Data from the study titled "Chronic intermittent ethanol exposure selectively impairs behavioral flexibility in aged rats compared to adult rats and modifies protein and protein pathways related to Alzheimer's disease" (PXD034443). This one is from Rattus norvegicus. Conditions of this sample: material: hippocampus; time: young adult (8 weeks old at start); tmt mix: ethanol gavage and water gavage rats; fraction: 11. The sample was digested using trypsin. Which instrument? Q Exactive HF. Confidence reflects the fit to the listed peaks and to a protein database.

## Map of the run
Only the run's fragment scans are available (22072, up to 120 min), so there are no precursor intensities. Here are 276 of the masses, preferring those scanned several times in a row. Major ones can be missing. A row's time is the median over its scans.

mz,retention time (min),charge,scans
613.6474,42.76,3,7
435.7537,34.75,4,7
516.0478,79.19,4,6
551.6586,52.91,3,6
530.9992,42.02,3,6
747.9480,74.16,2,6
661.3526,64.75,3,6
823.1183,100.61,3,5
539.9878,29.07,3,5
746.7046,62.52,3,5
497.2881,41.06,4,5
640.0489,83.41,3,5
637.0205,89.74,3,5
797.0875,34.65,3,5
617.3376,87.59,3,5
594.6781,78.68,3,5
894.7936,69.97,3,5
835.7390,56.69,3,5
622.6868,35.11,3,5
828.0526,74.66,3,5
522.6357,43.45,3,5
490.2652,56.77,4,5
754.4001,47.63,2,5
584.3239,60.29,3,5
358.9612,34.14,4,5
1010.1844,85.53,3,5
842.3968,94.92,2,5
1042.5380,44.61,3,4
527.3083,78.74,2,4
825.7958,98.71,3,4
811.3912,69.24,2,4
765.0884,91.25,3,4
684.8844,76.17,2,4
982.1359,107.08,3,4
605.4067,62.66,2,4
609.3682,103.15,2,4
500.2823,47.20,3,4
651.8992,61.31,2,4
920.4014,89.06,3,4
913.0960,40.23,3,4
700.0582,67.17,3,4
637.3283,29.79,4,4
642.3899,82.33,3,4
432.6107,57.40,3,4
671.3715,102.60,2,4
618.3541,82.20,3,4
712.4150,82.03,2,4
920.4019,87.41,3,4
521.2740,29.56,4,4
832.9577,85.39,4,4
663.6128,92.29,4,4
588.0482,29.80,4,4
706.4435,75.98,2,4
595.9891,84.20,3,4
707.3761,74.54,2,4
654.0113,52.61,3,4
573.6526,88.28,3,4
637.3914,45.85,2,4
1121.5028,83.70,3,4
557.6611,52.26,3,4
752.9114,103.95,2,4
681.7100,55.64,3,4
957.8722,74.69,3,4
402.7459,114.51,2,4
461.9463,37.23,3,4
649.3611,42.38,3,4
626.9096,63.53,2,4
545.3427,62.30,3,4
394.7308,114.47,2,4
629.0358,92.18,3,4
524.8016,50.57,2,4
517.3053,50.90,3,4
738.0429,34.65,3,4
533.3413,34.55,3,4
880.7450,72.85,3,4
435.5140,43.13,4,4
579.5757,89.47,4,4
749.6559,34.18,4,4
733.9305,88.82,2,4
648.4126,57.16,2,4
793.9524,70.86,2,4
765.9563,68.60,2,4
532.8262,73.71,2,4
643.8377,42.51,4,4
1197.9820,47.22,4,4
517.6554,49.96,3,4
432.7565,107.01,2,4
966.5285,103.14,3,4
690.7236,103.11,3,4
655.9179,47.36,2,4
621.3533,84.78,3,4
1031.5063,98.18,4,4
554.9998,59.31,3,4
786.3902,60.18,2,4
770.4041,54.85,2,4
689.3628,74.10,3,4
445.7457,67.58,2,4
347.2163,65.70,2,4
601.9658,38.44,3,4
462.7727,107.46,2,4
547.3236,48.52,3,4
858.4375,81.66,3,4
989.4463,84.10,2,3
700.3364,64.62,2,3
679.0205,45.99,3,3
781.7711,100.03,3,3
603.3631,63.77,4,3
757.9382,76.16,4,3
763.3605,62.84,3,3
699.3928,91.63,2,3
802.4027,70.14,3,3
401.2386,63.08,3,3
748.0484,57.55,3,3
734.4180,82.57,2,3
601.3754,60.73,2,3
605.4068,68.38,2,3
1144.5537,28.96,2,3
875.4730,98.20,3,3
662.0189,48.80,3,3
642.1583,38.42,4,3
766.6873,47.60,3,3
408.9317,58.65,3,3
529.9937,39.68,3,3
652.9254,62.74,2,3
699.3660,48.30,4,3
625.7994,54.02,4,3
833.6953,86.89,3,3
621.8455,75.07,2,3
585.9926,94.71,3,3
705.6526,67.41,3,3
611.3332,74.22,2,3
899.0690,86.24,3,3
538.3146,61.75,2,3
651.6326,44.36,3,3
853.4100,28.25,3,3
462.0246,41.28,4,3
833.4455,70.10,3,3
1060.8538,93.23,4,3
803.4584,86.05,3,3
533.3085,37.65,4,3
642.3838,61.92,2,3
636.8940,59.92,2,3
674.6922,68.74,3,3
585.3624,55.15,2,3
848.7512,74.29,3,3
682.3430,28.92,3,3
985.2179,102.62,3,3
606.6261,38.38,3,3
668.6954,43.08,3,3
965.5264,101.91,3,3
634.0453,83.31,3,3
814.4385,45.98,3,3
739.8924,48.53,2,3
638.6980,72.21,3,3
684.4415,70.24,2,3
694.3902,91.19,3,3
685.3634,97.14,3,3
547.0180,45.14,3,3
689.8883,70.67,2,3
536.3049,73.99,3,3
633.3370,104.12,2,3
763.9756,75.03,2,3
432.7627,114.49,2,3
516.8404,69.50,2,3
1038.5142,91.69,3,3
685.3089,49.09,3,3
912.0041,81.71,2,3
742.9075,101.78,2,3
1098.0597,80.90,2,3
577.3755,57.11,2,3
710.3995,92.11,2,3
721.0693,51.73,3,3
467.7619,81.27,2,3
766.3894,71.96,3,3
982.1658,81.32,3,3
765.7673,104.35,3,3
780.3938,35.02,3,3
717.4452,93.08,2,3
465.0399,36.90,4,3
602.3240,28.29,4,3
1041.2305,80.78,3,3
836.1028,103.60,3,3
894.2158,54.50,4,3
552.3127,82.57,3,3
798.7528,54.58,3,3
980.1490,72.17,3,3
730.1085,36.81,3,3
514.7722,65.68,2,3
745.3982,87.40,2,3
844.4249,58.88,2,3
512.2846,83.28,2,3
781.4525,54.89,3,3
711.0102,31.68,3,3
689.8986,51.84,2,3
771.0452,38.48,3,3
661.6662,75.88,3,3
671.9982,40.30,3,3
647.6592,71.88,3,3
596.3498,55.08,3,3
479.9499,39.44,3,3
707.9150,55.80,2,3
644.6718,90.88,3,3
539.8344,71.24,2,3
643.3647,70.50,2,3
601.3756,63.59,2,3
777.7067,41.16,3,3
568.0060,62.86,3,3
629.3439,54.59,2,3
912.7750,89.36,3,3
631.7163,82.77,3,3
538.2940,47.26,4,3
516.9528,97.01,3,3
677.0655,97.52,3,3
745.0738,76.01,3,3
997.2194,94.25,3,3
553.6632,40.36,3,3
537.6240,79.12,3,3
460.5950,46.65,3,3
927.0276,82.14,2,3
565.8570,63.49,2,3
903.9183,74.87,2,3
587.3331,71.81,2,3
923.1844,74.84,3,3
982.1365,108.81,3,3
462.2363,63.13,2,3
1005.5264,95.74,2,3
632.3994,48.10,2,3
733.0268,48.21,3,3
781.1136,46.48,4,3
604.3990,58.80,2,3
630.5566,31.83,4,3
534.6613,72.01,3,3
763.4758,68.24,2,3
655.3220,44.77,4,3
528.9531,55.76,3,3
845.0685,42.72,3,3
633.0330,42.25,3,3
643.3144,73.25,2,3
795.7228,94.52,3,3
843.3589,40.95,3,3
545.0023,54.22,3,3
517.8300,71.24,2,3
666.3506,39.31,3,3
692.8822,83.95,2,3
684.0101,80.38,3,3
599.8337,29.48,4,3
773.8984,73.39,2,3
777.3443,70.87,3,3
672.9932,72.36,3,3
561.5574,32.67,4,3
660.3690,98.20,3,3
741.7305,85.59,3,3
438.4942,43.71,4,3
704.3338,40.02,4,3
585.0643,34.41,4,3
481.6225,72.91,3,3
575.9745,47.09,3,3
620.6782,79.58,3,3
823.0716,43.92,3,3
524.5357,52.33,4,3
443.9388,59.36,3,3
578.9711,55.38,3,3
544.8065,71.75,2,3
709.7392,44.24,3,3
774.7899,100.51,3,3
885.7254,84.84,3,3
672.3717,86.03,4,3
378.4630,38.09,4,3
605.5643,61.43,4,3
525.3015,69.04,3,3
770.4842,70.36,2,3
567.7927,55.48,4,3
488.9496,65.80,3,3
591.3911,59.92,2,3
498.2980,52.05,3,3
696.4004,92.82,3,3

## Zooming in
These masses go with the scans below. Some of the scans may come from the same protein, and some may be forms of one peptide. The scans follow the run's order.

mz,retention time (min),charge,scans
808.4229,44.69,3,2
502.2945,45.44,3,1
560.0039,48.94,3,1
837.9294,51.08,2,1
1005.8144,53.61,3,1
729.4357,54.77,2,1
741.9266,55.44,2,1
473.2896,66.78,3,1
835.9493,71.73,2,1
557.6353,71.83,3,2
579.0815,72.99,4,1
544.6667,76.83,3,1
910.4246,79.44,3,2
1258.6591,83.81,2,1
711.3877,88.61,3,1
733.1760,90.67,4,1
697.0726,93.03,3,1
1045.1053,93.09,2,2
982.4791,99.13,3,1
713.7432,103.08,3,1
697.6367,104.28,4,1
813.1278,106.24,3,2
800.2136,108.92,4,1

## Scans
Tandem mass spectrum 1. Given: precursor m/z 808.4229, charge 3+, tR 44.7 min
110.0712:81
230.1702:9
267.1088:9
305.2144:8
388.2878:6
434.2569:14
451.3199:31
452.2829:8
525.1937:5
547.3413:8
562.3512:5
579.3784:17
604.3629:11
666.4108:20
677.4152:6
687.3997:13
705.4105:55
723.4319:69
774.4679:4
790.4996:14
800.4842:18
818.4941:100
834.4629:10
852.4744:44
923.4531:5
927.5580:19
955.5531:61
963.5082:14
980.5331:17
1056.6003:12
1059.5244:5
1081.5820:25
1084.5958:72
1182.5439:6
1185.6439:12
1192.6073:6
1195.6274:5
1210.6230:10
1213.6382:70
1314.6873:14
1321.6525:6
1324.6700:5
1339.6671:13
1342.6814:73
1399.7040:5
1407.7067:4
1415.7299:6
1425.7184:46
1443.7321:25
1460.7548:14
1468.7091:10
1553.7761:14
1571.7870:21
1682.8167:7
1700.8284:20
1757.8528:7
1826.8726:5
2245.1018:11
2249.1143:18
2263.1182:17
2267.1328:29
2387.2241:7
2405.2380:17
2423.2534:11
Fragment ions: 451.3199 = y1 | 579.3784 = y2 | 666.4108 = y3 | 723.4319 = y4 | 852.4744 = y5 | 980.5331 = y6 | 1081.5820 = y7 | 1210.6230 = y8 | 1339.6671 = y9 | 1468.7091 = y10 | 434.2569 = b1 | 547.3413 = b2 | 604.3629 = b3 | 705.4105 = b4 | 818.4941 = b5 | 955.5531 = b6 | 1084.5958 = b7 | 1213.6382 = b8 | 1342.6814 = b9 | 1443.7321 = b10 | 1571.7870 = b11 | 1700.8284 = b12 | 1757.8528 = b13 | 562.3512 = y2-NH3 | 834.4629 = y5-H2O | 963.5082 = y6-NH3 | 1192.6073 = y8-H2O | 1321.6525 = y9-H2O | 687.3997 = b4-H2O | 800.4842 = b5-H2O | 1195.6274 = b8-H2O | 1324.6700 = b9-H2O | 1425.7184 = b10-H2O | 1553.7761 = b11-H2O | 1682.8167 = b12-H2O | 1826.8726 = b14-H2O | 677.4152 = a4 | 790.4996 = a5 | 927.5580 = a6 | 1056.6003 = a7 | 1185.6439 = a8 | 1314.6873 = a9 | 1415.7299 = a10 | 2423.2534 = precursor | 267.1088 = int(HE) | 525.1937 = int(HEEE) | 110.0712 = imm H | 305.2144 = tag ion
Proposed peptide: [+304.2071]-ELGTLHEEETQEGSQK[+304.2071] - almost certain
Source protein: UDP-glucose:glycoprotein glucosyltransferase 1 (Uggt1, Q9JLA3)

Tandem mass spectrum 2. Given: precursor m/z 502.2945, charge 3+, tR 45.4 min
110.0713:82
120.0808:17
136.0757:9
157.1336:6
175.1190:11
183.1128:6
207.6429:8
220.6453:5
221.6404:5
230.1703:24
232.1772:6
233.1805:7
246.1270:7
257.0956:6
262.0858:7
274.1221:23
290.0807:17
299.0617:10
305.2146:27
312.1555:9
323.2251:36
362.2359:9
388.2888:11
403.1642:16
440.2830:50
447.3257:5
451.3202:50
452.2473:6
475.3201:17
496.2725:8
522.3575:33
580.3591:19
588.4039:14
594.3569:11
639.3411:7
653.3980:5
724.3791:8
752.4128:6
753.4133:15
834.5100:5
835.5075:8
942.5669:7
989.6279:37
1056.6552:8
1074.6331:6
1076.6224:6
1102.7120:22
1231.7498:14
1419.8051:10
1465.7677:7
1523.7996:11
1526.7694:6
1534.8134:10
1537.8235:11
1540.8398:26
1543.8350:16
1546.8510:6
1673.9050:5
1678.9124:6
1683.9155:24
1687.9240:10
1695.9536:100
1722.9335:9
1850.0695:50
Fragment ions: nothing assigned
Proposed peptide: no reliable match

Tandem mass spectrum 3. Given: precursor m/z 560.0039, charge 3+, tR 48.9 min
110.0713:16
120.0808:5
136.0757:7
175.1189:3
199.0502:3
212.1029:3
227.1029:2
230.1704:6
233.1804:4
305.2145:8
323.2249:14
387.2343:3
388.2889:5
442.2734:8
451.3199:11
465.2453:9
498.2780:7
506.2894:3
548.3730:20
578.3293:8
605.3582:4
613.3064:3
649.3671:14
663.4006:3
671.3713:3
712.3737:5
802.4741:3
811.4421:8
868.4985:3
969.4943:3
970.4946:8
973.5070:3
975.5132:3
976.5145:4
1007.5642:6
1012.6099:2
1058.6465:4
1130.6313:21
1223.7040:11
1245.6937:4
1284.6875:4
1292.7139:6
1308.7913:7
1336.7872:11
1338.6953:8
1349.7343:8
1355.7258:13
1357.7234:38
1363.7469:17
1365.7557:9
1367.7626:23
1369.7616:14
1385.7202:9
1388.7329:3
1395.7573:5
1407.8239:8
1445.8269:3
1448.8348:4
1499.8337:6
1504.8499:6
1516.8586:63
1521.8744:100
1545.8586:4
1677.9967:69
Fragment ions: 451.3199 = y1 | 548.3730 = y2 | 663.4006 = y3 | 465.2453 = b1 | 578.3293 = b2 | 649.3671 = b3 | 1130.6313 = b7 | 802.4741 = y4-NH3 | 1012.6099 = y6-NH3 | 1677.9967 = precursor | 305.2145 = tag ion
Proposed peptide: [+304.2071]-C[+57.0215]LAPIRDPK[+304.2071] - highly likely
Source protein: Tyrosine-protein kinase (Jak1, A6JRN2)

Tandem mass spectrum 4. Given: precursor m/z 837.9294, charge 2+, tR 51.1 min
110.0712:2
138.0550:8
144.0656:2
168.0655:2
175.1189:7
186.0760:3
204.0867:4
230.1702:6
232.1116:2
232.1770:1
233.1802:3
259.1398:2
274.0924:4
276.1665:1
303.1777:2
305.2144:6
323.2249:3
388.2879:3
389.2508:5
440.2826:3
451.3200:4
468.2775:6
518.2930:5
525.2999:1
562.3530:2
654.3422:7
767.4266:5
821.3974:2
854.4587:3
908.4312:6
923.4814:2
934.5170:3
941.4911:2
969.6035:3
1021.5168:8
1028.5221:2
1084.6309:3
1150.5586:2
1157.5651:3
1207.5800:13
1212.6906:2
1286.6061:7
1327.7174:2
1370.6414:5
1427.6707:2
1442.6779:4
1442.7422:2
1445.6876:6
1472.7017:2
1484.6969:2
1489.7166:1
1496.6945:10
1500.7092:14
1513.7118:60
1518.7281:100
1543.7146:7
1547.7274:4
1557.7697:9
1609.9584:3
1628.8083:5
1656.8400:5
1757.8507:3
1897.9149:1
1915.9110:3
Fragment ions: 175.1189 = y1 | 276.1665 = y2 | 389.2508 = y3 | 518.2930 = y4 | 821.3974 = y7 | 908.4312 = y8 | 1021.5168 = y9 | 1150.5586 = y10 | 1207.5800 = y11 | 468.2775 = b1 | 525.2999 = b2 | 654.3422 = b3 | 767.4266 = b4 | 854.4587 = b5 | 941.4911 = b6 | 1028.5221 = b7 | 1157.5651 = b8 | 1286.6061 = b9 | 259.1398 = y2-NH3 | 923.4814 = b6-H2O | 440.2826 = a1 | 305.2144 = tag ion
Proposed peptide: [+304.2071]-YGEISSSEEITR - almost certain
Source protein: DOP1 leucine zipper like protein B (Dop1b, A0ABK0LFK5)

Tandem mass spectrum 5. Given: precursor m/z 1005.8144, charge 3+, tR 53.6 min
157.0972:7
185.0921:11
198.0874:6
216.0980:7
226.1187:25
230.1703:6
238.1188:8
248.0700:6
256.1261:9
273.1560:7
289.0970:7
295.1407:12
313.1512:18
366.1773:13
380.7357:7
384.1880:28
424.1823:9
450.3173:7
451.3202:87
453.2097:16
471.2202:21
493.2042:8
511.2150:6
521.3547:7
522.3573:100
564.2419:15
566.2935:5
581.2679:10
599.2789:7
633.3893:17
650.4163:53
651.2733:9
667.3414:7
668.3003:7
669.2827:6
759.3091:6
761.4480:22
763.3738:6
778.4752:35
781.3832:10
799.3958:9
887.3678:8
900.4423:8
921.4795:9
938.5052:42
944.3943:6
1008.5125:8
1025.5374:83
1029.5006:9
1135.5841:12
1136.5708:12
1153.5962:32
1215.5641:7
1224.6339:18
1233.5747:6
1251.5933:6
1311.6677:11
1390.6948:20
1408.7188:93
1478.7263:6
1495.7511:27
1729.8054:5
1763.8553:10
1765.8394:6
Fragment ions: 451.3202 = y1 | 522.3573 = y2 | 650.4163 = y3 | 778.4752 = y4 | 938.5052 = y5 | 1025.5374 = y6 | 1153.5962 = y7 | 1224.6339 = y8 | 1311.6677 = y9 | 1408.7188 = y10 | 1495.7511 = y11 | 216.0980 = b2 | 313.1512 = b3 | 599.2789 = b6 | 799.3958 = b8 | 900.4423 = b9 | 1233.5747 = b12 | 633.3893 = y3-NH3 | 761.4480 = y4-NH3 | 921.4795 = y5-NH3 | 1008.5125 = y6-NH3 | 1135.5841 = y7-H2O | 1136.5708 = y7-NH3 | 1478.7263 = y11-NH3 | 1765.8394 = y14-NH3 | 198.0874 = b2-H2O | 295.1407 = b3-H2O | 424.1823 = b4-NH3 | 511.2150 = b5-NH3 | 581.2679 = b6-H2O | 668.3003 = b7-H2O | 669.2827 = b7-NH3 | 781.3832 = b8-H2O | 1029.5006 = b10-H2O | 1215.5641 = b12-H2O | 157.0972 = int(SP-CO) | 185.0921 = int(SP) | 226.1187 = int(PQ) | 248.0700 = int(SC[+57.0215]) | 289.0970 = int(C[+57.0215]Q) | 384.1880 = int(PQSA) | 471.2202 = int(PQSAS)
Proposed peptide: QSPQSASLTFGEGTESPSAQSC[+57.0215]QQAK[+304.2071] - almost certain
Source protein: FERM, ARHGEF and pleckstrin domain-containing protein 1 (Farp1, F1LYQ8)

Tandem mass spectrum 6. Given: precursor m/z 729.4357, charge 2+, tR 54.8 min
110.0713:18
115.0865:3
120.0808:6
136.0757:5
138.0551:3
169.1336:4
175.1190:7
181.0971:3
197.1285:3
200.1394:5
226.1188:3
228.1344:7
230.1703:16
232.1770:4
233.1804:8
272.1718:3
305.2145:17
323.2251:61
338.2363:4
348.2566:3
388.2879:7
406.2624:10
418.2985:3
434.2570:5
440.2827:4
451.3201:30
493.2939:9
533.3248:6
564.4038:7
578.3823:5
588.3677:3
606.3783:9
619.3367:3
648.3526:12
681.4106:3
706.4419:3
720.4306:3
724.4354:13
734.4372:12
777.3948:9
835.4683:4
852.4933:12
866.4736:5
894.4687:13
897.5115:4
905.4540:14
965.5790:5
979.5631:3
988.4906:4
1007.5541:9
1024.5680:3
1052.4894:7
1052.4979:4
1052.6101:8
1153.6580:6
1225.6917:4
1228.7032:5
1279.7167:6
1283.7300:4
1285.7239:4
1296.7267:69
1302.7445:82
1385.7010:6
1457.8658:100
Fragment ions: 451.3201 = y1 | 564.4038 = y2 | 724.4354 = y3 | 852.4933 = y4 | 965.5790 = y5 | 1052.6101 = y6 | 406.2624 = b1 | 493.2939 = b2 | 606.3783 = b3 | 734.4372 = b4 | 894.4687 = b5 | 1007.5541 = b6 | 835.4683 = y4-NH3 | 588.3677 = b3-H2O | 578.3823 = a3 | 706.4419 = a4 | 866.4736 = a5 | 979.5631 = a6 | 720.4306 = precursor-H2O 2+ | 1457.8658 = precursor | 305.2145 = tag ion
Proposed peptide: [+304.2071]-TSIQC[+57.0215]LK[+304.2071] - almost certain
Source protein: DOP1 leucine zipper like protein B (Dop1b, A0ABK0LFK5)

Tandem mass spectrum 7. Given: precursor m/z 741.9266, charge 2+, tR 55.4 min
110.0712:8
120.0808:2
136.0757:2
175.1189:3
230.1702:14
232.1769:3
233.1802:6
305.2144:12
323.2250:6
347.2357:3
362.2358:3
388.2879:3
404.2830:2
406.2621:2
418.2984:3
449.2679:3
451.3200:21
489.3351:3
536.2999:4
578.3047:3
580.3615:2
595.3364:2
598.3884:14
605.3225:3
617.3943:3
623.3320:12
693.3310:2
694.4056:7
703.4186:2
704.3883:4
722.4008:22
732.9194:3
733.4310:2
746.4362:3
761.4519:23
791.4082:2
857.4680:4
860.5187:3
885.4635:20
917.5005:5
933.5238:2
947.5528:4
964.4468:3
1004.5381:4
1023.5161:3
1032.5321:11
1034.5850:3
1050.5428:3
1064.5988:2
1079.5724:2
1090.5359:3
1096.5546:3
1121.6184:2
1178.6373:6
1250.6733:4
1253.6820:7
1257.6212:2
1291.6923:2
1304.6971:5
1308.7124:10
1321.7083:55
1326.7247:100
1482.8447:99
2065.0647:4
Fragment ions: 451.3200 = y1 | 598.3884 = y2 | 761.4519 = y3 | 860.5187 = y4 | 947.5528 = y5 | 1034.5850 = y6 | 1121.6184 = y7 | 362.2358 = b1 | 449.2679 = b2 | 536.2999 = b3 | 623.3320 = b4 | 722.4008 = b5 | 885.4635 = b6 | 1032.5321 = b7 | 605.3225 = b4-H2O | 704.3883 = b5-H2O | 595.3364 = a4 | 694.4056 = a5 | 857.4680 = a6 | 1004.5381 = a7 | 732.9194 = precursor-H2O 2+ | 1482.8447 = precursor | 120.0808 = imm F | 136.0757 = imm Y | 305.2144 = tag ion
Proposed peptide: [+304.2071]-GSSSVYFK[+304.2071] - almost certain
Source protein: DOP1 leucine zipper like protein B (Dop1b, A0ABK0LFK5)

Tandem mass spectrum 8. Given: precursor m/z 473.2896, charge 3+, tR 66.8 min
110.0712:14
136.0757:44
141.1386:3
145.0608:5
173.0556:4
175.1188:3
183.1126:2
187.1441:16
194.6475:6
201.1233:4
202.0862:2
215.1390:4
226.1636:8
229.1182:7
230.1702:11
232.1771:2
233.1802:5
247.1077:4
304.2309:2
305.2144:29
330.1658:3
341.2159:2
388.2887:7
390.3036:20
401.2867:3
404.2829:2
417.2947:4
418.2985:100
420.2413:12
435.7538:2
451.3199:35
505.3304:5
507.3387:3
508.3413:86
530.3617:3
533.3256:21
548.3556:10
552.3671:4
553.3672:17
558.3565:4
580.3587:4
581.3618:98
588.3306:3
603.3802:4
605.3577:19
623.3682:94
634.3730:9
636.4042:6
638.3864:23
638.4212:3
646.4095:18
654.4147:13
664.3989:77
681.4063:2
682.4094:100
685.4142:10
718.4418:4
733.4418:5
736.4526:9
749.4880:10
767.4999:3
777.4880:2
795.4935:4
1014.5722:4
Fragment ions: 451.3199 = y1 | 226.1636 = y1 2+ | 508.3413 = y2 | 623.3682 = y3 | 736.4526 = y4 | 418.2985 = b1 | 581.3618 = b2 | 682.4094 = b3 | 795.4935 = b4 | 605.3577 = y3-H2O | 718.4418 = y4-H2O | 664.3989 = b3-H2O | 777.4880 = b4-H2O | 390.3036 = a1 | 553.3672 = a2 | 654.4147 = a3 | 767.4999 = a4 | 145.0608 = int(DG-CO) | 173.0556 = int(DG) | 187.1441 = int(TL-CO) | 201.1233 = int(LD-CO) | 215.1390 = int(TL) | 229.1182 = int(LD) | 330.1658 = int(TLD) | 136.0757 = imm Y | 305.2144 = tag ion
Proposed peptide: [+304.2071]-LYTLDGK[+304.2071] - almost certain
Source protein: Serine/threonine-protein kinase DCLK1 (Dclk1, A0A8I5ZWQ8)

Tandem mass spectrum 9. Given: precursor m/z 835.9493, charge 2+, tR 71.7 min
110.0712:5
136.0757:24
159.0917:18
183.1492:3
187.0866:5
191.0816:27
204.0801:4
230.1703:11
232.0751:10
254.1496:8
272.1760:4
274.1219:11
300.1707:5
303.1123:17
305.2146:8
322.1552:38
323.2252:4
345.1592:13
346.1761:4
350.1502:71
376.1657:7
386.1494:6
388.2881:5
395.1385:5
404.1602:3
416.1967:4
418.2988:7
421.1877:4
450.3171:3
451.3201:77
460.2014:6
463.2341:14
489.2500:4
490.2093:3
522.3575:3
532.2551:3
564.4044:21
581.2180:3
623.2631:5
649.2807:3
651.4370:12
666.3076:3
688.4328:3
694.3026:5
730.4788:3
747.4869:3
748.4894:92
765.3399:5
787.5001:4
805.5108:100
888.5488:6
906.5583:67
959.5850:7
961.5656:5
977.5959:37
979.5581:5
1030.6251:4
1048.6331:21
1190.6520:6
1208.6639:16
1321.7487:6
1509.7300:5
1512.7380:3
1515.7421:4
Fragment ions: 451.3201 = y1 | 564.4044 = y2 | 651.4370 = y3 | 748.4894 = y4 | 805.5108 = y5 | 906.5583 = y6 | 977.5959 = y7 | 1048.6331 = y8 | 1208.6639 = y9 | 1321.7487 = y10 | 350.1502 = b2 | 463.2341 = b3 | 623.2631 = b4 | 694.3026 = b5 | 765.3399 = b6 | 730.4788 = y4-H2O | 787.5001 = y5-H2O | 888.5488 = y6-H2O | 959.5850 = y7-H2O | 1030.6251 = y8-H2O | 1190.6520 = y9-H2O | 322.1552 = a2 | 666.3076 = a5 | 204.0801 = int(C[+57.0215]A-CO) | 232.0751 = int(C[+57.0215]A) | 272.1760 = int(WL-CO) | 274.1219 = int(LC[+57.0215]) | 300.1707 = int(WL) | 303.1123 = int(C[+57.0215]AA) | 345.1592 = int(LC[+57.0215]A) | 404.1602 = int(C[+57.0215]AAT) | 416.1967 = int(LC[+57.0215]AA) | 460.2014 = int(WLC[+57.0215]) | 136.0757 = imm Y | 159.0917 = imm W | 305.2146 = tag ion
Proposed peptide: YWLC[+57.0215]AATGPSIK[+304.2071] - almost certain
Source protein: Small ribosomal subunit protein RACK1 (Rack1, P63245)

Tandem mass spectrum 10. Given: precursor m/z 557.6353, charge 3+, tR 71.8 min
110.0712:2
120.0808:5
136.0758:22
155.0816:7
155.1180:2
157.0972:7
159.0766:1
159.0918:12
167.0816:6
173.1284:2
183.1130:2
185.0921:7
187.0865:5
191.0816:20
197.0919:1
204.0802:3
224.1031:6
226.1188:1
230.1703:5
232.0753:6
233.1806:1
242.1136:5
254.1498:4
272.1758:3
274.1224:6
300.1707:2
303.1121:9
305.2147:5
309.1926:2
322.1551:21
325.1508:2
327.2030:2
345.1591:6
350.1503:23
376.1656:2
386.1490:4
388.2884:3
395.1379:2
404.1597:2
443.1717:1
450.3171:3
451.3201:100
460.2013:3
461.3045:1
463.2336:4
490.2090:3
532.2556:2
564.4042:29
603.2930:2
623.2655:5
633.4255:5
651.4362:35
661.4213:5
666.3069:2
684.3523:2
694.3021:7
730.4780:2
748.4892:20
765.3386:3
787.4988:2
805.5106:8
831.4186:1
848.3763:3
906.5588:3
Same neutral mass as scan 9, in a different charge state and at about the same time. Shared peaks include that scan's b5, b6, y1, y2, y3, y4, y5 and y6.
Fragment ions: 451.3201 = y1 | 564.4042 = y2 | 651.4362 = y3 | 748.4892 = y4 | 805.5106 = y5 | 906.5588 = y6 | 350.1503 = b2 | 463.2336 = b3 | 623.2655 = b4 | 694.3021 = b5 | 765.3386 = b6 | 633.4255 = y3-H2O | 730.4780 = y4-H2O | 787.4988 = y5-H2O | 848.3763 = b7-H2O | 322.1551 = a2 | 666.3069 = a5 | 155.0816 = int(GP) | 157.0972 = int(PS-CO) | 159.0766 = int(TG) | 167.0816 = int(PS-H2O) | 185.0921 = int(PS) | 204.0802 = int(C[+57.0215]A-CO) | 224.1031 = int(GPS-H2O) | 232.0753 = int(C[+57.0215]A) | 242.1136 = int(GPS) | 272.1758 = int(WL-CO) | 274.1224 = int(LC[+57.0215]) | 300.1707 = int(WL) | 303.1121 = int(C[+57.0215]AA) | 345.1591 = int(LC[+57.0215]A) | 404.1597 = int(C[+57.0215]AAT) | 460.2013 = int(WLC[+57.0215]) | 136.0758 = imm Y | 159.0918 = imm W | 305.2147 = tag ion
Proposed peptide: YWLC[+57.0215]AATGPSIK[+304.2071] - almost certain
Source protein: Small ribosomal subunit protein RACK1 (Rack1, P63245)

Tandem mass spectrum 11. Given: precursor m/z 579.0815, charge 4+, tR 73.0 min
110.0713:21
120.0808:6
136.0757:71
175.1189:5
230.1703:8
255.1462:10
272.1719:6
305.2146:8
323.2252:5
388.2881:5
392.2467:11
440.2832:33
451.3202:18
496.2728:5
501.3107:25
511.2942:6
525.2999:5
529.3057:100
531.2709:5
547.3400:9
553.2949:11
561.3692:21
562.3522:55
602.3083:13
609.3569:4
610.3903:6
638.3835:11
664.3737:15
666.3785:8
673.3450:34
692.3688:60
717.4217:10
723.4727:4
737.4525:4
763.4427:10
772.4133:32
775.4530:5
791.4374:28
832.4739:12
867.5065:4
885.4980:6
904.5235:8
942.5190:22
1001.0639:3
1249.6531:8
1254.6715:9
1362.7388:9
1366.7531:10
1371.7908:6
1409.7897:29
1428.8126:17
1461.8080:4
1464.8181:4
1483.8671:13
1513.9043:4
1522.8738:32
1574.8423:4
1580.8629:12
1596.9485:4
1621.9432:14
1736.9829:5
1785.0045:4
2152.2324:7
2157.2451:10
Fragment ions: nothing assigned
Proposed peptide: not identified

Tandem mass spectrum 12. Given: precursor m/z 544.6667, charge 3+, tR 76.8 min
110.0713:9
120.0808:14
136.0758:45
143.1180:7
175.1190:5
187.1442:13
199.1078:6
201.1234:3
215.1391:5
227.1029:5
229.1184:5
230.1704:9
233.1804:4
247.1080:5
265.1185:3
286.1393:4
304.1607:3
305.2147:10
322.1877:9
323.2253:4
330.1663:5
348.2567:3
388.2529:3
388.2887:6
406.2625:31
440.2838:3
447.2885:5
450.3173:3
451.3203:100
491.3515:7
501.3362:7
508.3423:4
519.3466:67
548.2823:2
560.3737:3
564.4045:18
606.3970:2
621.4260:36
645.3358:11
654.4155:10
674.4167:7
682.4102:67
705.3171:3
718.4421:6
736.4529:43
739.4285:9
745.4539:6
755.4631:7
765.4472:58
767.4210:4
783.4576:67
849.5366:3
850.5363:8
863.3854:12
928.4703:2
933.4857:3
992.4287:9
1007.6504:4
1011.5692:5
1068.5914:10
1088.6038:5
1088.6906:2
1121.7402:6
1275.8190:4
Fragment ions: 451.3203 = y1 | 564.4045 = y2 | 621.4260 = y3 | 736.4529 = y4 | 849.5366 = y5 | 406.2625 = b1 | 519.3466 = b2 | 682.4102 = b3 | 783.4576 = b4 | 1011.5692 = b6 | 1068.5914 = b7 | 718.4421 = y4-H2O | 501.3362 = b2-H2O | 765.4472 = b4-H2O | 491.3515 = a2 | 654.4155 = a3 | 755.4631 = a4 | 187.1442 = int(TI-CO) | 201.1234 = int(ID-CO) | 215.1391 = int(TI) | 229.1184 = int(ID) | 247.1080 = int(YT-H2O) | 265.1185 = int(YT) | 286.1393 = int(IDG) | 330.1663 = int(TID) | 136.0758 = imm Y | 305.2147 = tag ion
Proposed peptide: [+304.2071]-TIYTIDGLK[+304.2071] - almost certain
Source protein: Serine/threonine-protein kinase DCLK1 (Dclk1, A0A8I5ZWQ8)

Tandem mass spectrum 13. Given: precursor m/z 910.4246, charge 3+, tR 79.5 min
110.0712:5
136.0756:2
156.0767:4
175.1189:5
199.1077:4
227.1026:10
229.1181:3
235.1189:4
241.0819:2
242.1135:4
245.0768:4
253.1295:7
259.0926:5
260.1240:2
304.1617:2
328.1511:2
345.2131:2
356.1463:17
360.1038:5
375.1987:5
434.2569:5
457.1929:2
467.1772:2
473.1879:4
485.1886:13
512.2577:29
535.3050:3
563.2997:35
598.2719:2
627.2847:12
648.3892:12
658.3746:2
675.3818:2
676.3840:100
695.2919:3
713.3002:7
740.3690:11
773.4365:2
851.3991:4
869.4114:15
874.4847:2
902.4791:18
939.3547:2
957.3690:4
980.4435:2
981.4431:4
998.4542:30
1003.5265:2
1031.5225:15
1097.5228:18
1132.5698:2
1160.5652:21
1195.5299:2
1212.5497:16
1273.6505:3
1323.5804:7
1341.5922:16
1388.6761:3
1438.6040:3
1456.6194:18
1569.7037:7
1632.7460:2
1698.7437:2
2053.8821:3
Fragment ions: 175.1189 = y1 | 304.1617 = y2 | 375.1987 = y3 | 512.2577 = y4 | 627.2847 = y5 | 740.3690 = y6 | 869.4114 = y7 | 998.4542 = y8 | 1097.5228 = y9 | 1212.5497 = y10 | 1341.5922 = y11 | 1456.6194 = y12 | 1569.7037 = y13 | 1698.7437 = y14 | 2053.8821 = y17 | 434.2569 = b1 | 563.2997 = b2 | 676.3840 = b3 | 773.4365 = b4 | 902.4791 = b5 | 1031.5225 = b6 | 1160.5652 = b7 | 1273.6505 = b8 | 1388.6761 = b9 | 1632.7460 = b11 | 851.3991 = y7-H2O | 980.4435 = y8-H2O | 1195.5299 = y10-NH3 | 1323.5804 = y11-H2O | 1438.6040 = y12-H2O | 658.3746 = b3-H2O | 535.3050 = a2 | 648.3892 = a3 | 874.4847 = a5 | 1003.5265 = a6 | 1132.5698 = a7 | 199.1077 = int(PE-CO) | 227.1026 = int(PE) | 229.1181 = int(LN[+0.9840]) | 241.0819 = int(EE-H2O) | 245.0768 = int(N[+0.9840]E) | 259.0926 = int(EE) | 356.1463 = int(PEE) | 360.1038 = int(N[+0.9840]ED) | 473.1879 = int(LN[+0.9840]ED) | 485.1886 = int(PEEE) | 598.2719 = int(PEEEL) | 713.3002 = int(PEEELN[+0.9840]) | 110.0712 = imm H
Proposed peptide: [+304.2071]-EEIPEEELN[+0.9840]EDVEEIDHAER - almost certain
Source protein: Plasma membrane calcium-transporting ATPase 2 (Atp2b2, P11506)

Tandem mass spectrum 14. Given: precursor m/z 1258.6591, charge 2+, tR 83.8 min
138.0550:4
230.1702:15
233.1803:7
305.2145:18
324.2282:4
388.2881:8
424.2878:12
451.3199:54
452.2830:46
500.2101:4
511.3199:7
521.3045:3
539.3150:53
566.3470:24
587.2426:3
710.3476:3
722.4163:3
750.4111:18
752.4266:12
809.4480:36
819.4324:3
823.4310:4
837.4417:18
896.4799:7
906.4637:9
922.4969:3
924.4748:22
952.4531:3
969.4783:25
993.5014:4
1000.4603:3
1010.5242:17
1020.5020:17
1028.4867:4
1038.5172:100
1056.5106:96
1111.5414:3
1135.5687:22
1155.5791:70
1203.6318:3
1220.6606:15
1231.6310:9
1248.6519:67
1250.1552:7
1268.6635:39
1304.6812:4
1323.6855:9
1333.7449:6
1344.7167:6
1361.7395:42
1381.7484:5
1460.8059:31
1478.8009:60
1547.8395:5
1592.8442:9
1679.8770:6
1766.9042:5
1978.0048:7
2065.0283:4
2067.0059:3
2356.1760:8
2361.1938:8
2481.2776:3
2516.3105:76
Fragment ions: 451.3199 = y1 | 566.3470 = y2 | 752.4266 = y3 | 809.4480 = y4 | 969.4783 = y5 | 1056.5106 = y6 | 1155.5791 = y7 | 1268.6635 = y8 | 1381.7484 = y9 | 1478.8009 = y10 | 1592.8442 = y11 | 1679.8770 = y12 | 1766.9042 = y13 | 1978.0048 = y15 | 2065.0283 = y16 | 452.2830 = b1 | 539.3150 = b2 | 750.4111 = b4 | 837.4417 = b5 | 924.4748 = b6 | 1038.5172 = b7 | 1135.5687 = b8 | 1248.6519 = b9 | 1361.7395 = b10 | 1460.8059 = b11 | 1547.8395 = b12 | 952.4531 = y5-NH3 | 521.3045 = b2-H2O | 819.4324 = b5-H2O | 906.4637 = b6-H2O | 1020.5020 = b7-H2O | 1231.6310 = b9-NH3 | 1344.7167 = b10-NH3 | 424.2878 = a1 | 511.3199 = a2 | 722.4163 = a4 | 896.4799 = a6 | 1010.5242 = a7 | 1220.6606 = a9 | 1333.7449 = a10 | 1250.1552 = precursor-NH3 2+ | 2516.3105 = precursor | 324.2282 = int(PII) | 500.2101 = int(PNSSN) | 305.2145 = tag ion
Proposed peptide: [+304.2071]-FSPNSSNPIIVSC[+57.0215]GWDK[+304.2071] - almost certain
Source protein: Small ribosomal subunit protein RACK1 (Rack1, P63245)

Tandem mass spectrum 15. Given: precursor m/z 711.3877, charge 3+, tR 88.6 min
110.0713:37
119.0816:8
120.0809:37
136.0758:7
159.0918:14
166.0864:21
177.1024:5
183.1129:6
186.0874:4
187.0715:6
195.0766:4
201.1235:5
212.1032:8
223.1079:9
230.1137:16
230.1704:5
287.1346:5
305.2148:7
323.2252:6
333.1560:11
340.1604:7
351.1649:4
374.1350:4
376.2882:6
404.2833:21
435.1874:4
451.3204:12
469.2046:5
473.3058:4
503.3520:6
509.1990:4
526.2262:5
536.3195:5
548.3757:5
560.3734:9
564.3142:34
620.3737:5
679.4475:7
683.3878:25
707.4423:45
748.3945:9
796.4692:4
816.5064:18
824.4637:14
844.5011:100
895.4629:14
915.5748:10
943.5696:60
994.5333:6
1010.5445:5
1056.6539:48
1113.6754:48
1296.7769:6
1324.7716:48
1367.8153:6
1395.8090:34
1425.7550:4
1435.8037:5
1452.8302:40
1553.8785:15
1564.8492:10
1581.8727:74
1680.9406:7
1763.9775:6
Fragment ions: 166.0864 = y1 | 223.1079 = y2 | 351.1649 = y3 | 404.2833 = b1 | 503.3520 = b2 | 560.3734 = b3 | 707.4423 = b4 | 844.5011 = b5 | 943.5696 = b6 | 1056.6539 = b7 | 1113.6754 = b8 | 1324.7716 = b10 | 1395.8090 = b11 | 1452.8302 = b12 | 1581.8727 = b13 | 1680.9406 = b14 | 333.1560 = y3-H2O | 435.1874 = y4-NH3 | 1435.8037 = b12-NH3 | 1564.8492 = b13-NH3 | 1763.9775 = b15-H2O | 376.2882 = a1 | 679.4475 = a4 | 816.5064 = a5 | 915.5748 = a6 | 1296.7769 = a10 | 1367.8153 = a11 | 1553.8785 = a13 | 183.1129 = int(VT-H2O) | 186.0874 = int(NA) | 187.0715 = int(GE) | 201.1235 = int(VT) | 212.1032 = int(PN) | 230.1137 = int(TQ) | 287.1346 = int(TQG) | 340.1604 = int(GPNA) | 469.2046 = int(PNAGE) | 110.0713 = imm H | 120.0809 = imm F | 305.2148 = tag ion
Proposed peptide: [+304.2071]-VVGFHVLGPNAGEVTQGF - almost certain
Source protein: Thioredoxin reductase 1, cytoplasmic (Txnrd1, O89049)

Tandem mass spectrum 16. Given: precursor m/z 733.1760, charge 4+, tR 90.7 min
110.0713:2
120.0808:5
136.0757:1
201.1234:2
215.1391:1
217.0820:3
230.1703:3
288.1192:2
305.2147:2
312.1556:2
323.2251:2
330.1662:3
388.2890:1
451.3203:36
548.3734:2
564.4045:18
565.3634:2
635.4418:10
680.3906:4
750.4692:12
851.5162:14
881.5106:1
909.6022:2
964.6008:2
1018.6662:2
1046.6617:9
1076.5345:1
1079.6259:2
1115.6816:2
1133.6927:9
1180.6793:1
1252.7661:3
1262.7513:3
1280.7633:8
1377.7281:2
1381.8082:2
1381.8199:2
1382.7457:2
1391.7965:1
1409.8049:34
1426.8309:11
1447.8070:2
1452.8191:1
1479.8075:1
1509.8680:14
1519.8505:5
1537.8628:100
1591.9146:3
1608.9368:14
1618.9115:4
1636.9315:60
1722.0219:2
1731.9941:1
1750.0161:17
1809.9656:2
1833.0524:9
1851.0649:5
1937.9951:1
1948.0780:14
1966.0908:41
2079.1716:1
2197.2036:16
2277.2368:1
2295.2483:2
Fragment ions: 451.3203 = y1 | 564.4045 = y2 | 635.4418 = y3 | 750.4692 = y4 | 851.5162 = y5 | 964.6008 = y6 | 1079.6259 = y7 | 1180.6793 = y8 | 909.6022 = b3 | 1046.6617 = b4 | 1133.6927 = b5 | 1280.7633 = b6 | 1409.8049 = b7 | 1537.8628 = b8 | 1636.9315 = b9 | 1750.0161 = b10 | 1851.0649 = b11 | 1966.0908 = b12 | 2079.1716 = b13 | 2295.2483 = b15 | 1115.6816 = b5-H2O | 1262.7513 = b6-H2O | 1391.7965 = b7-H2O | 1519.8505 = b8-H2O | 1618.9115 = b9-H2O | 1731.9941 = b10-H2O | 1833.0524 = b11-H2O | 1948.0780 = b12-H2O | 2277.2368 = b15-H2O | 1018.6662 = a4 | 1252.7661 = a6 | 1381.8082 = a7 | 1509.8680 = a8 | 1608.9368 = a9 | 1722.0219 = a10 | 215.1391 = int(LT) | 217.0820 = int(TD) | 288.1192 = int(TDA) | 312.1556 = int(LTD-H2O) | 330.1662 = int(LTD) | 110.0713 = imm H | 120.0808 = imm F | 305.2147 = tag ion
Proposed peptide: [+304.2071]-K[+304.2071]TAHSFEQVLTDITDAIK[+304.2071] - almost certain
Source protein: Serine/threonine-protein kinase DCLK1 (Dclk1, A0A8I5ZWQ8)

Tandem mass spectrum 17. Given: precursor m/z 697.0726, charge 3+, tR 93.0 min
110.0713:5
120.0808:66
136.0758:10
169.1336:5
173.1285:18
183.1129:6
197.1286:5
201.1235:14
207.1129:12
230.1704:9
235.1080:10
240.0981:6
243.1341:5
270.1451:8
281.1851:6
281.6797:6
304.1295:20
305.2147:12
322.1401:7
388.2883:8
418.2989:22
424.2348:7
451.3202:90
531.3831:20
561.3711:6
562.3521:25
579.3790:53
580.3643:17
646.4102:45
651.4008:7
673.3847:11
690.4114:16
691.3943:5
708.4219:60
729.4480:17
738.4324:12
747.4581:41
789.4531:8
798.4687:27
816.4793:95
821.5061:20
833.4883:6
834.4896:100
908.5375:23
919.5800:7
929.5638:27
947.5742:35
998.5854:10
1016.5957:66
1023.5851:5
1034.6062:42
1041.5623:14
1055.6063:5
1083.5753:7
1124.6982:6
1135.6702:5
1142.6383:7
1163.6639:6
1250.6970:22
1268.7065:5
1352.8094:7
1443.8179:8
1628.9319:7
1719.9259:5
Fragment ions: 451.3202 = y1 | 579.3790 = y2 | 708.4219 = y3 | 821.5061 = y4 | 908.5375 = y5 | 1055.6063 = y6 | 1142.6383 = y7 | 418.2989 = b1 | 531.3831 = b2 | 646.4102 = b3 | 747.4581 = b4 | 834.4896 = b5 | 947.5742 = b6 | 1034.6062 = b7 | 1268.7065 = b9 | 561.3711 = y2-H2O | 562.3521 = y2-NH3 | 281.6797 = y2-NH3 2+ | 690.4114 = y3-H2O | 729.4480 = b4-H2O | 816.4793 = b5-H2O | 929.5638 = b6-H2O | 1016.5957 = b7-H2O | 1163.6639 = b8-H2O | 1250.6970 = b9-H2O | 919.5800 = a6 | 691.3943 = precursor-NH3 3+ | 173.1285 = int(SI-CO) | 183.1129 = int(SI-H2O) | 201.1235 = int(SI) | 207.1129 = int(SF-CO) | 235.1080 = int(SF) | 243.1341 = int(LE) | 304.1295 = int(SFS-H2O) | 322.1401 = int(SFS) | 120.0808 = imm F | 305.2147 = tag ion
Proposed peptide: [+304.2071]-LLDTSISFSLEQK[+304.2071] - almost certain
Source protein: ER membrane protein complex subunit 1 (Emc1, A0A8I5ZYA8)

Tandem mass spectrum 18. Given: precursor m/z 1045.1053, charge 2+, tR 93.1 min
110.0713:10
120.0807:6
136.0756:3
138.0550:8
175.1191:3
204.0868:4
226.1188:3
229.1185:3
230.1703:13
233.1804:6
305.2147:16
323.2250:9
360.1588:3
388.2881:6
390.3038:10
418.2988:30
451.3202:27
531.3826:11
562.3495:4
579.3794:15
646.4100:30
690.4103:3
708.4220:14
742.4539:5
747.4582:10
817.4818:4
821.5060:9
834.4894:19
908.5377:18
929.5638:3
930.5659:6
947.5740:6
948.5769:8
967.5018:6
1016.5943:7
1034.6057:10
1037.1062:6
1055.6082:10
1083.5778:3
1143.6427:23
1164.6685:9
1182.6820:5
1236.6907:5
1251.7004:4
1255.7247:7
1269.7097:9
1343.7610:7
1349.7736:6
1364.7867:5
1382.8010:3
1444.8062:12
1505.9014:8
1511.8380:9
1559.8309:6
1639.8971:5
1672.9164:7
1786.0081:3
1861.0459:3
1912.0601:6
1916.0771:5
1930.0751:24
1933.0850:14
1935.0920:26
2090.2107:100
Same neutral mass as scan 17, in a different charge state and at about the same time. The peaks in common include that scan's b6, b7, y1, y2, y3, y4, y5 and y6.
Fragment ions: 451.3202 = y1 | 579.3794 = y2 | 708.4220 = y3 | 821.5060 = y4 | 908.5377 = y5 | 1055.6082 = y6 | 1255.7247 = y8 | 418.2988 = b1 | 531.3826 = b2 | 646.4100 = b3 | 747.4582 = b4 | 834.4894 = b5 | 947.5740 = b6 | 1034.6057 = b7 | 562.3495 = y2-NH3 | 690.4103 = y3-H2O | 929.5638 = b6-H2O | 1016.5943 = b7-H2O | 390.3038 = a1 | 120.0807 = imm F | 305.2147 = tag ion
Proposed peptide: [+304.2071]-LLDTSISFSLEQK[+304.2071] - almost certain
Source protein: ER membrane protein complex subunit 1 (Emc1, A0A8I5ZYA8)

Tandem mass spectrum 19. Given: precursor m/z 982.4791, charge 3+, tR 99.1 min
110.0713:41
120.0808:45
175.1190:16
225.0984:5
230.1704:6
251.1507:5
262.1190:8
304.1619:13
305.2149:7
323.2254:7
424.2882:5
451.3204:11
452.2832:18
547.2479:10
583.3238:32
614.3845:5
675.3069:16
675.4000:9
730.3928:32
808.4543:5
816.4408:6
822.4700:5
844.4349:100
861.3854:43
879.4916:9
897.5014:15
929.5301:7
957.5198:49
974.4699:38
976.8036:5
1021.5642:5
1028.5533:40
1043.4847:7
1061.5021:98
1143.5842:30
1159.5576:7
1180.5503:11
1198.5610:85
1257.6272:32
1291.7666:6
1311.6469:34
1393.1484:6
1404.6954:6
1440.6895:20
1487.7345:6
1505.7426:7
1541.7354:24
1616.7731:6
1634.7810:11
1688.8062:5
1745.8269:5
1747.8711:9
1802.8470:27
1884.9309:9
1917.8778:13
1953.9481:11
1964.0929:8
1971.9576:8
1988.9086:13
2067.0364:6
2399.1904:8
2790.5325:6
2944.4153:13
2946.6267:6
Fragment ions: 175.1190 = y1 | 304.1619 = y2 | 547.2479 = y4 | 675.3069 = y5 | 861.3854 = y6 | 974.4699 = y7 | 1061.5021 = y8 | 1198.5610 = y9 | 1311.6469 = y10 | 1440.6895 = y11 | 1541.7354 = y12 | 1688.8062 = y13 | 1745.8269 = y14 | 1802.8470 = y15 | 1917.8778 = y16 | 1988.9086 = y17 | 452.2832 = b1 | 583.3238 = b2 | 730.3928 = b3 | 844.4349 = b4 | 957.5198 = b5 | 1028.5533 = b6 | 1143.5842 = b7 | 1257.6272 = b9 | 1404.6954 = b10 | 1505.7426 = b11 | 1634.7810 = b12 | 1747.8711 = b13 | 1884.9309 = b14 | 1971.9576 = b15 | 2399.1904 = b18 | 1043.4847 = y8-H2O | 1180.5503 = y9-H2O | 1487.7345 = b11-H2O | 1616.7731 = b12-H2O | 1953.9481 = b15-H2O | 2067.0364 = b16-H2O | 424.2882 = a1 | 816.4408 = a4 | 929.5301 = a5 | 976.8036 = precursor-NH3 3+ | 225.0984 = int(HS) | 251.1507 = int(LH) | 262.1190 = int(FN) | 110.0713 = imm H | 120.0808 = imm F | 305.2149 = tag ion
Proposed peptide: [+304.2071]-FMFNIADGGFTELHSLWQNEER - almost certain
Source protein: Chromodomain-helicase-DNA-binding protein 4 (Chd4, E9PU01)

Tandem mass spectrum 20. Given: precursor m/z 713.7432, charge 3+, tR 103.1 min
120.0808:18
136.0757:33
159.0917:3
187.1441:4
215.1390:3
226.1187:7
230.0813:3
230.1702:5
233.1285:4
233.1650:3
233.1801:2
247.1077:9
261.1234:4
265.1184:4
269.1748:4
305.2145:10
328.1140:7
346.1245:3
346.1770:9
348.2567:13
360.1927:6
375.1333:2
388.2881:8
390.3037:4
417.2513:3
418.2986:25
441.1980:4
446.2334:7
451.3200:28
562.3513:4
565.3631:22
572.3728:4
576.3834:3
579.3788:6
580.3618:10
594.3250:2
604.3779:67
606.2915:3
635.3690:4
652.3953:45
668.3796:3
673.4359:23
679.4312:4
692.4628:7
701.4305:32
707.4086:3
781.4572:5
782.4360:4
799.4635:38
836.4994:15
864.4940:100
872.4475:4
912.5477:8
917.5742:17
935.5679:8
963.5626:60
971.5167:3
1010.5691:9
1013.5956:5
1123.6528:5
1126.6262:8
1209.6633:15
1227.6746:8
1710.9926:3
Fragment ions: 451.3200 = y1 | 565.3631 = y2 | 652.3953 = y3 | 799.4635 = y4 | 912.5477 = y5 | 1013.5956 = y6 | 418.2986 = b1 | 604.3779 = b2 | 701.4305 = b3 | 864.4940 = b4 | 963.5626 = b5 | 1126.6262 = b6 | 1227.6746 = b7 | 635.3690 = y3-NH3 | 781.4572 = y4-H2O | 782.4360 = y4-NH3 | 1209.6633 = b7-H2O | 390.3037 = a1 | 576.3834 = a2 | 673.4359 = a3 | 836.4994 = a4 | 935.5679 = a5 | 187.1441 = int(TL-CO) | 215.1390 = int(TL) | 233.1285 = int(PY-CO) | 247.1077 = int(YT-H2O) | 261.1234 = int(PY) | 265.1184 = int(YT) | 360.1927 = int(PYV) | 120.0808 = imm F | 136.0757 = imm Y | 159.0917 = imm W | 305.2145 = tag ion
Proposed peptide: [+304.2071]-IWPYVYTLFSNK[+304.2071] - almost certain
Source protein: Adenylate kinase 4, mitochondrial (Ak4, Q9WUS0)

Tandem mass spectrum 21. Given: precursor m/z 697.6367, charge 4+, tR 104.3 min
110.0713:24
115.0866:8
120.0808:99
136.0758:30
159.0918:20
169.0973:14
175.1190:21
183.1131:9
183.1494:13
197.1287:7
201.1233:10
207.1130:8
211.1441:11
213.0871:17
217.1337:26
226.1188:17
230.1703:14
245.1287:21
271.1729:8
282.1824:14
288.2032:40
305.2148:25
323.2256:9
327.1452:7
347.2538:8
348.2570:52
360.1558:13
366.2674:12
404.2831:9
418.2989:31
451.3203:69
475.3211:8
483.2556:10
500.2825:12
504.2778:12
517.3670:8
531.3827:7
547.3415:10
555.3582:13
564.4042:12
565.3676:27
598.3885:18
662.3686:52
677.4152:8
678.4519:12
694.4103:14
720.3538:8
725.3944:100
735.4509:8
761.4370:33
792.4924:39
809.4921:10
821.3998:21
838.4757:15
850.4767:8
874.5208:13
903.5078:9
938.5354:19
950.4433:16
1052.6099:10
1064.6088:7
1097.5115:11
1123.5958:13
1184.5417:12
Fragment ions: 451.3203 = y1 | 598.3885 = y2 | 735.4509 = y3 | 850.4767 = y4 | 1064.6088 = y6 | 418.2989 = b1 | 547.3415 = b2 | 662.3686 = b3 | 761.4370 = b4 | 874.5208 = b5 | 360.1558 = int(FPD) | 110.0713 = imm H | 120.0808 = imm F | 305.2148 = tag ion
Proposed peptide: [+304.2071]-IEDVLPFFPDFVTIDHFK[+304.2071] - almost certain
Source protein: Vacuolar protein sorting-associated protein 18 homolog (Vps18, F7F0E9)

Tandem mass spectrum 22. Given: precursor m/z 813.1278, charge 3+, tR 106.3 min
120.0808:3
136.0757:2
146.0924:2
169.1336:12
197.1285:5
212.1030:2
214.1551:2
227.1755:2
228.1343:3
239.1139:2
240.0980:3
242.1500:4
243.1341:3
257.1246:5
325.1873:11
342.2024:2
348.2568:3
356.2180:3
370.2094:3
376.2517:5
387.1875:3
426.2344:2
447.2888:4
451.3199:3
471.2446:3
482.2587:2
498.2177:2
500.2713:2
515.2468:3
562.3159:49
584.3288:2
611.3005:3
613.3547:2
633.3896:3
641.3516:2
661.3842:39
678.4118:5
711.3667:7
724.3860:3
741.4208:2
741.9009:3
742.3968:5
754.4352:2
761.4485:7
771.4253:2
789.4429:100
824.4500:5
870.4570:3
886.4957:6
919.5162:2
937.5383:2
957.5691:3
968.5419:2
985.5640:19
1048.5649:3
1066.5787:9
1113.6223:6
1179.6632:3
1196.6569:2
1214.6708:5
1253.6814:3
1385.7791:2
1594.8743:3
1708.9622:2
Fragment ions: nothing assigned
Proposed peptide: no peptide assigned

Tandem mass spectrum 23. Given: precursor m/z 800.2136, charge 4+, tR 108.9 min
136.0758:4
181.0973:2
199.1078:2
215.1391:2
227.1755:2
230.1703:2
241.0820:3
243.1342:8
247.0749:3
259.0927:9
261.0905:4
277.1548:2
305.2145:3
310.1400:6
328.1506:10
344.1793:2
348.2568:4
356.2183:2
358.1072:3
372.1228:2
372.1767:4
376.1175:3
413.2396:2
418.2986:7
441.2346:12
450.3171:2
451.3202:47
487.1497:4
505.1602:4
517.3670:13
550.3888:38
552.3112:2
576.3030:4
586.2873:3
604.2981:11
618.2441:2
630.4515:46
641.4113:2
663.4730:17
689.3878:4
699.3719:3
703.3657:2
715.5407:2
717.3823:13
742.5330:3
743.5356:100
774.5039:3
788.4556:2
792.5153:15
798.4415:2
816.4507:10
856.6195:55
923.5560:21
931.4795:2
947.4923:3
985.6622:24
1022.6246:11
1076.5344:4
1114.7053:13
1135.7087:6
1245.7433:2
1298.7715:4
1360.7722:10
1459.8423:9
Fragment ions: 451.3202 = y1 | 550.3888 = y2 | 663.4730 = y3 | 792.5153 = y4 | 923.5560 = y5 | 1022.6246 = y6 | 1135.7087 = y7 | 1298.7715 = y8 | 418.2986 = b1 | 517.3670 = b2 | 630.4515 = b3 | 743.5356 = b4 | 856.6195 = b5 | 985.6622 = b6 | 1114.7053 = b7 | 1245.7433 = b8 | 1360.7722 = b9 | 1459.8423 = b10 | 774.5039 = y4-H2O | 715.5407 = a4 | 181.0973 = int(PT-H2O) | 199.1078 = int(PT) | 215.1391 = int(IE-CO) | 227.1755 = int(LL) | 241.0820 = int(EE-H2O) | 243.1342 = int(IE) | 247.0749 = int(MD) | 259.0927 = int(EE) | 261.0905 = int(EM) | 277.1548 = int(LY) | 310.1400 = int(PTE-H2O) | 328.1506 = int(PTE) | 344.1793 = int(TEL) | 356.2183 = int(LIE) | 358.1072 = int(EMD-H2O) | 372.1767 = int(IEE) | 376.1175 = int(EMD) | 441.2346 = int(PTEL) | 505.1602 = int(EEMD) | 604.2981 = int(PTELY) | 717.3823 = int(PTELYL) | 136.0758 = imm Y | 305.2145 = tag ion
Proposed peptide: [+304.2071]-IVLLIEEMDVPTELYLVMELVK[+304.2071] - almost certain
Source protein: Serine/threonine-protein kinase DCLK1 (Dclk1, A0A8I5ZWQ8)

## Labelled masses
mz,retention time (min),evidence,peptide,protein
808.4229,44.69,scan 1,[+304.2071]-ELGTLHEEETQEGSQK[+304.2071],Uggt1
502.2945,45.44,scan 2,unknown,-
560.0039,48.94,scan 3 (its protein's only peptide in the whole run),[+304.2071]-C[+57.0215]LAPIRDPK[+304.2071],Jak1 (rests on one peptide)
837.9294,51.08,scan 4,[+304.2071]-YGEISSSEEITR,Dop1b
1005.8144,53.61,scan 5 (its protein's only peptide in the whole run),QSPQSASLTFGEGTESPSAQSC[+57.0215]QQAK[+304.2071],Farp1 (rests on one peptide)
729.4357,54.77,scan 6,[+304.2071]-TSIQC[+57.0215]LK[+304.2071],Dop1b
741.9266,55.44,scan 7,[+304.2071]-GSSSVYFK[+304.2071],Dop1b
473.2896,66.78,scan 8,[+304.2071]-LYTLDGK[+304.2071],Dclk1
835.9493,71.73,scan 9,YWLC[+57.0215]AATGPSIK[+304.2071],Rack1
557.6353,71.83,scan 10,YWLC[+57.0215]AATGPSIK[+304.2071],Rack1
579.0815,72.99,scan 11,unknown,-
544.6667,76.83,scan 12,[+304.2071]-TIYTIDGLK[+304.2071],Dclk1
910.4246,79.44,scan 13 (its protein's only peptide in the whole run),[+304.2071]-EEIPEEELN[+0.9840]EDVEEIDHAER,Atp2b2 (rests on one peptide)
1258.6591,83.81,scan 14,[+304.2071]-FSPNSSNPIIVSC[+57.0215]GWDK[+304.2071],Rack1
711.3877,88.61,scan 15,[+304.2071]-VVGFHVLGPNAGEVTQGF,Txnrd1
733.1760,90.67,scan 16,[+304.2071]-K[+304.2071]TAHSFEQVLTDITDAIK[+304.2071],Dclk1
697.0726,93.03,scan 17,[+304.2071]-LLDTSISFSLEQK[+304.2071],Emc1
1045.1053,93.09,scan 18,[+304.2071]-LLDTSISFSLEQK[+304.2071],Emc1
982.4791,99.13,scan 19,[+304.2071]-FMFNIADGGFTELHSLWQNEER,Chd4
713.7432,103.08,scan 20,[+304.2071]-IWPYVYTLFSNK[+304.2071],Ak4
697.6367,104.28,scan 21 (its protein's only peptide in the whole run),[+304.2071]-IEDVLPFFPDFVTIDHFK[+304.2071],Vps18 (rests on one peptide)
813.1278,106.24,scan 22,unknown,-
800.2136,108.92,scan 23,[+304.2071]-IVLLIEEMDVPTELYLVMELVK[+304.2071],Dclk1

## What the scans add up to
- Scans 4, 6 and 7: 3 peptides of DOP1 leucine zipper like protein B (Dop1b, A0ABK0LFK5). These scans cover residues 1008-1014, 1654-1661 and 2222-2233 of its 2306 residues.
- Scans 8, 12, 16 and 23: 4 peptides of Serine/threonine-protein kinase DCLK1 (Dclk1, A0A8I5ZWQ8). These scans cover residues 107-115, 208-225, 234-240 and 464-485 of its 756 residues.
- Scans 9, 10 and 14: 2 peptides of Small ribosomal subunit protein RACK1 (Rack1, P63245). These scans cover residues 156-172 and 246-257 of its 317 residues.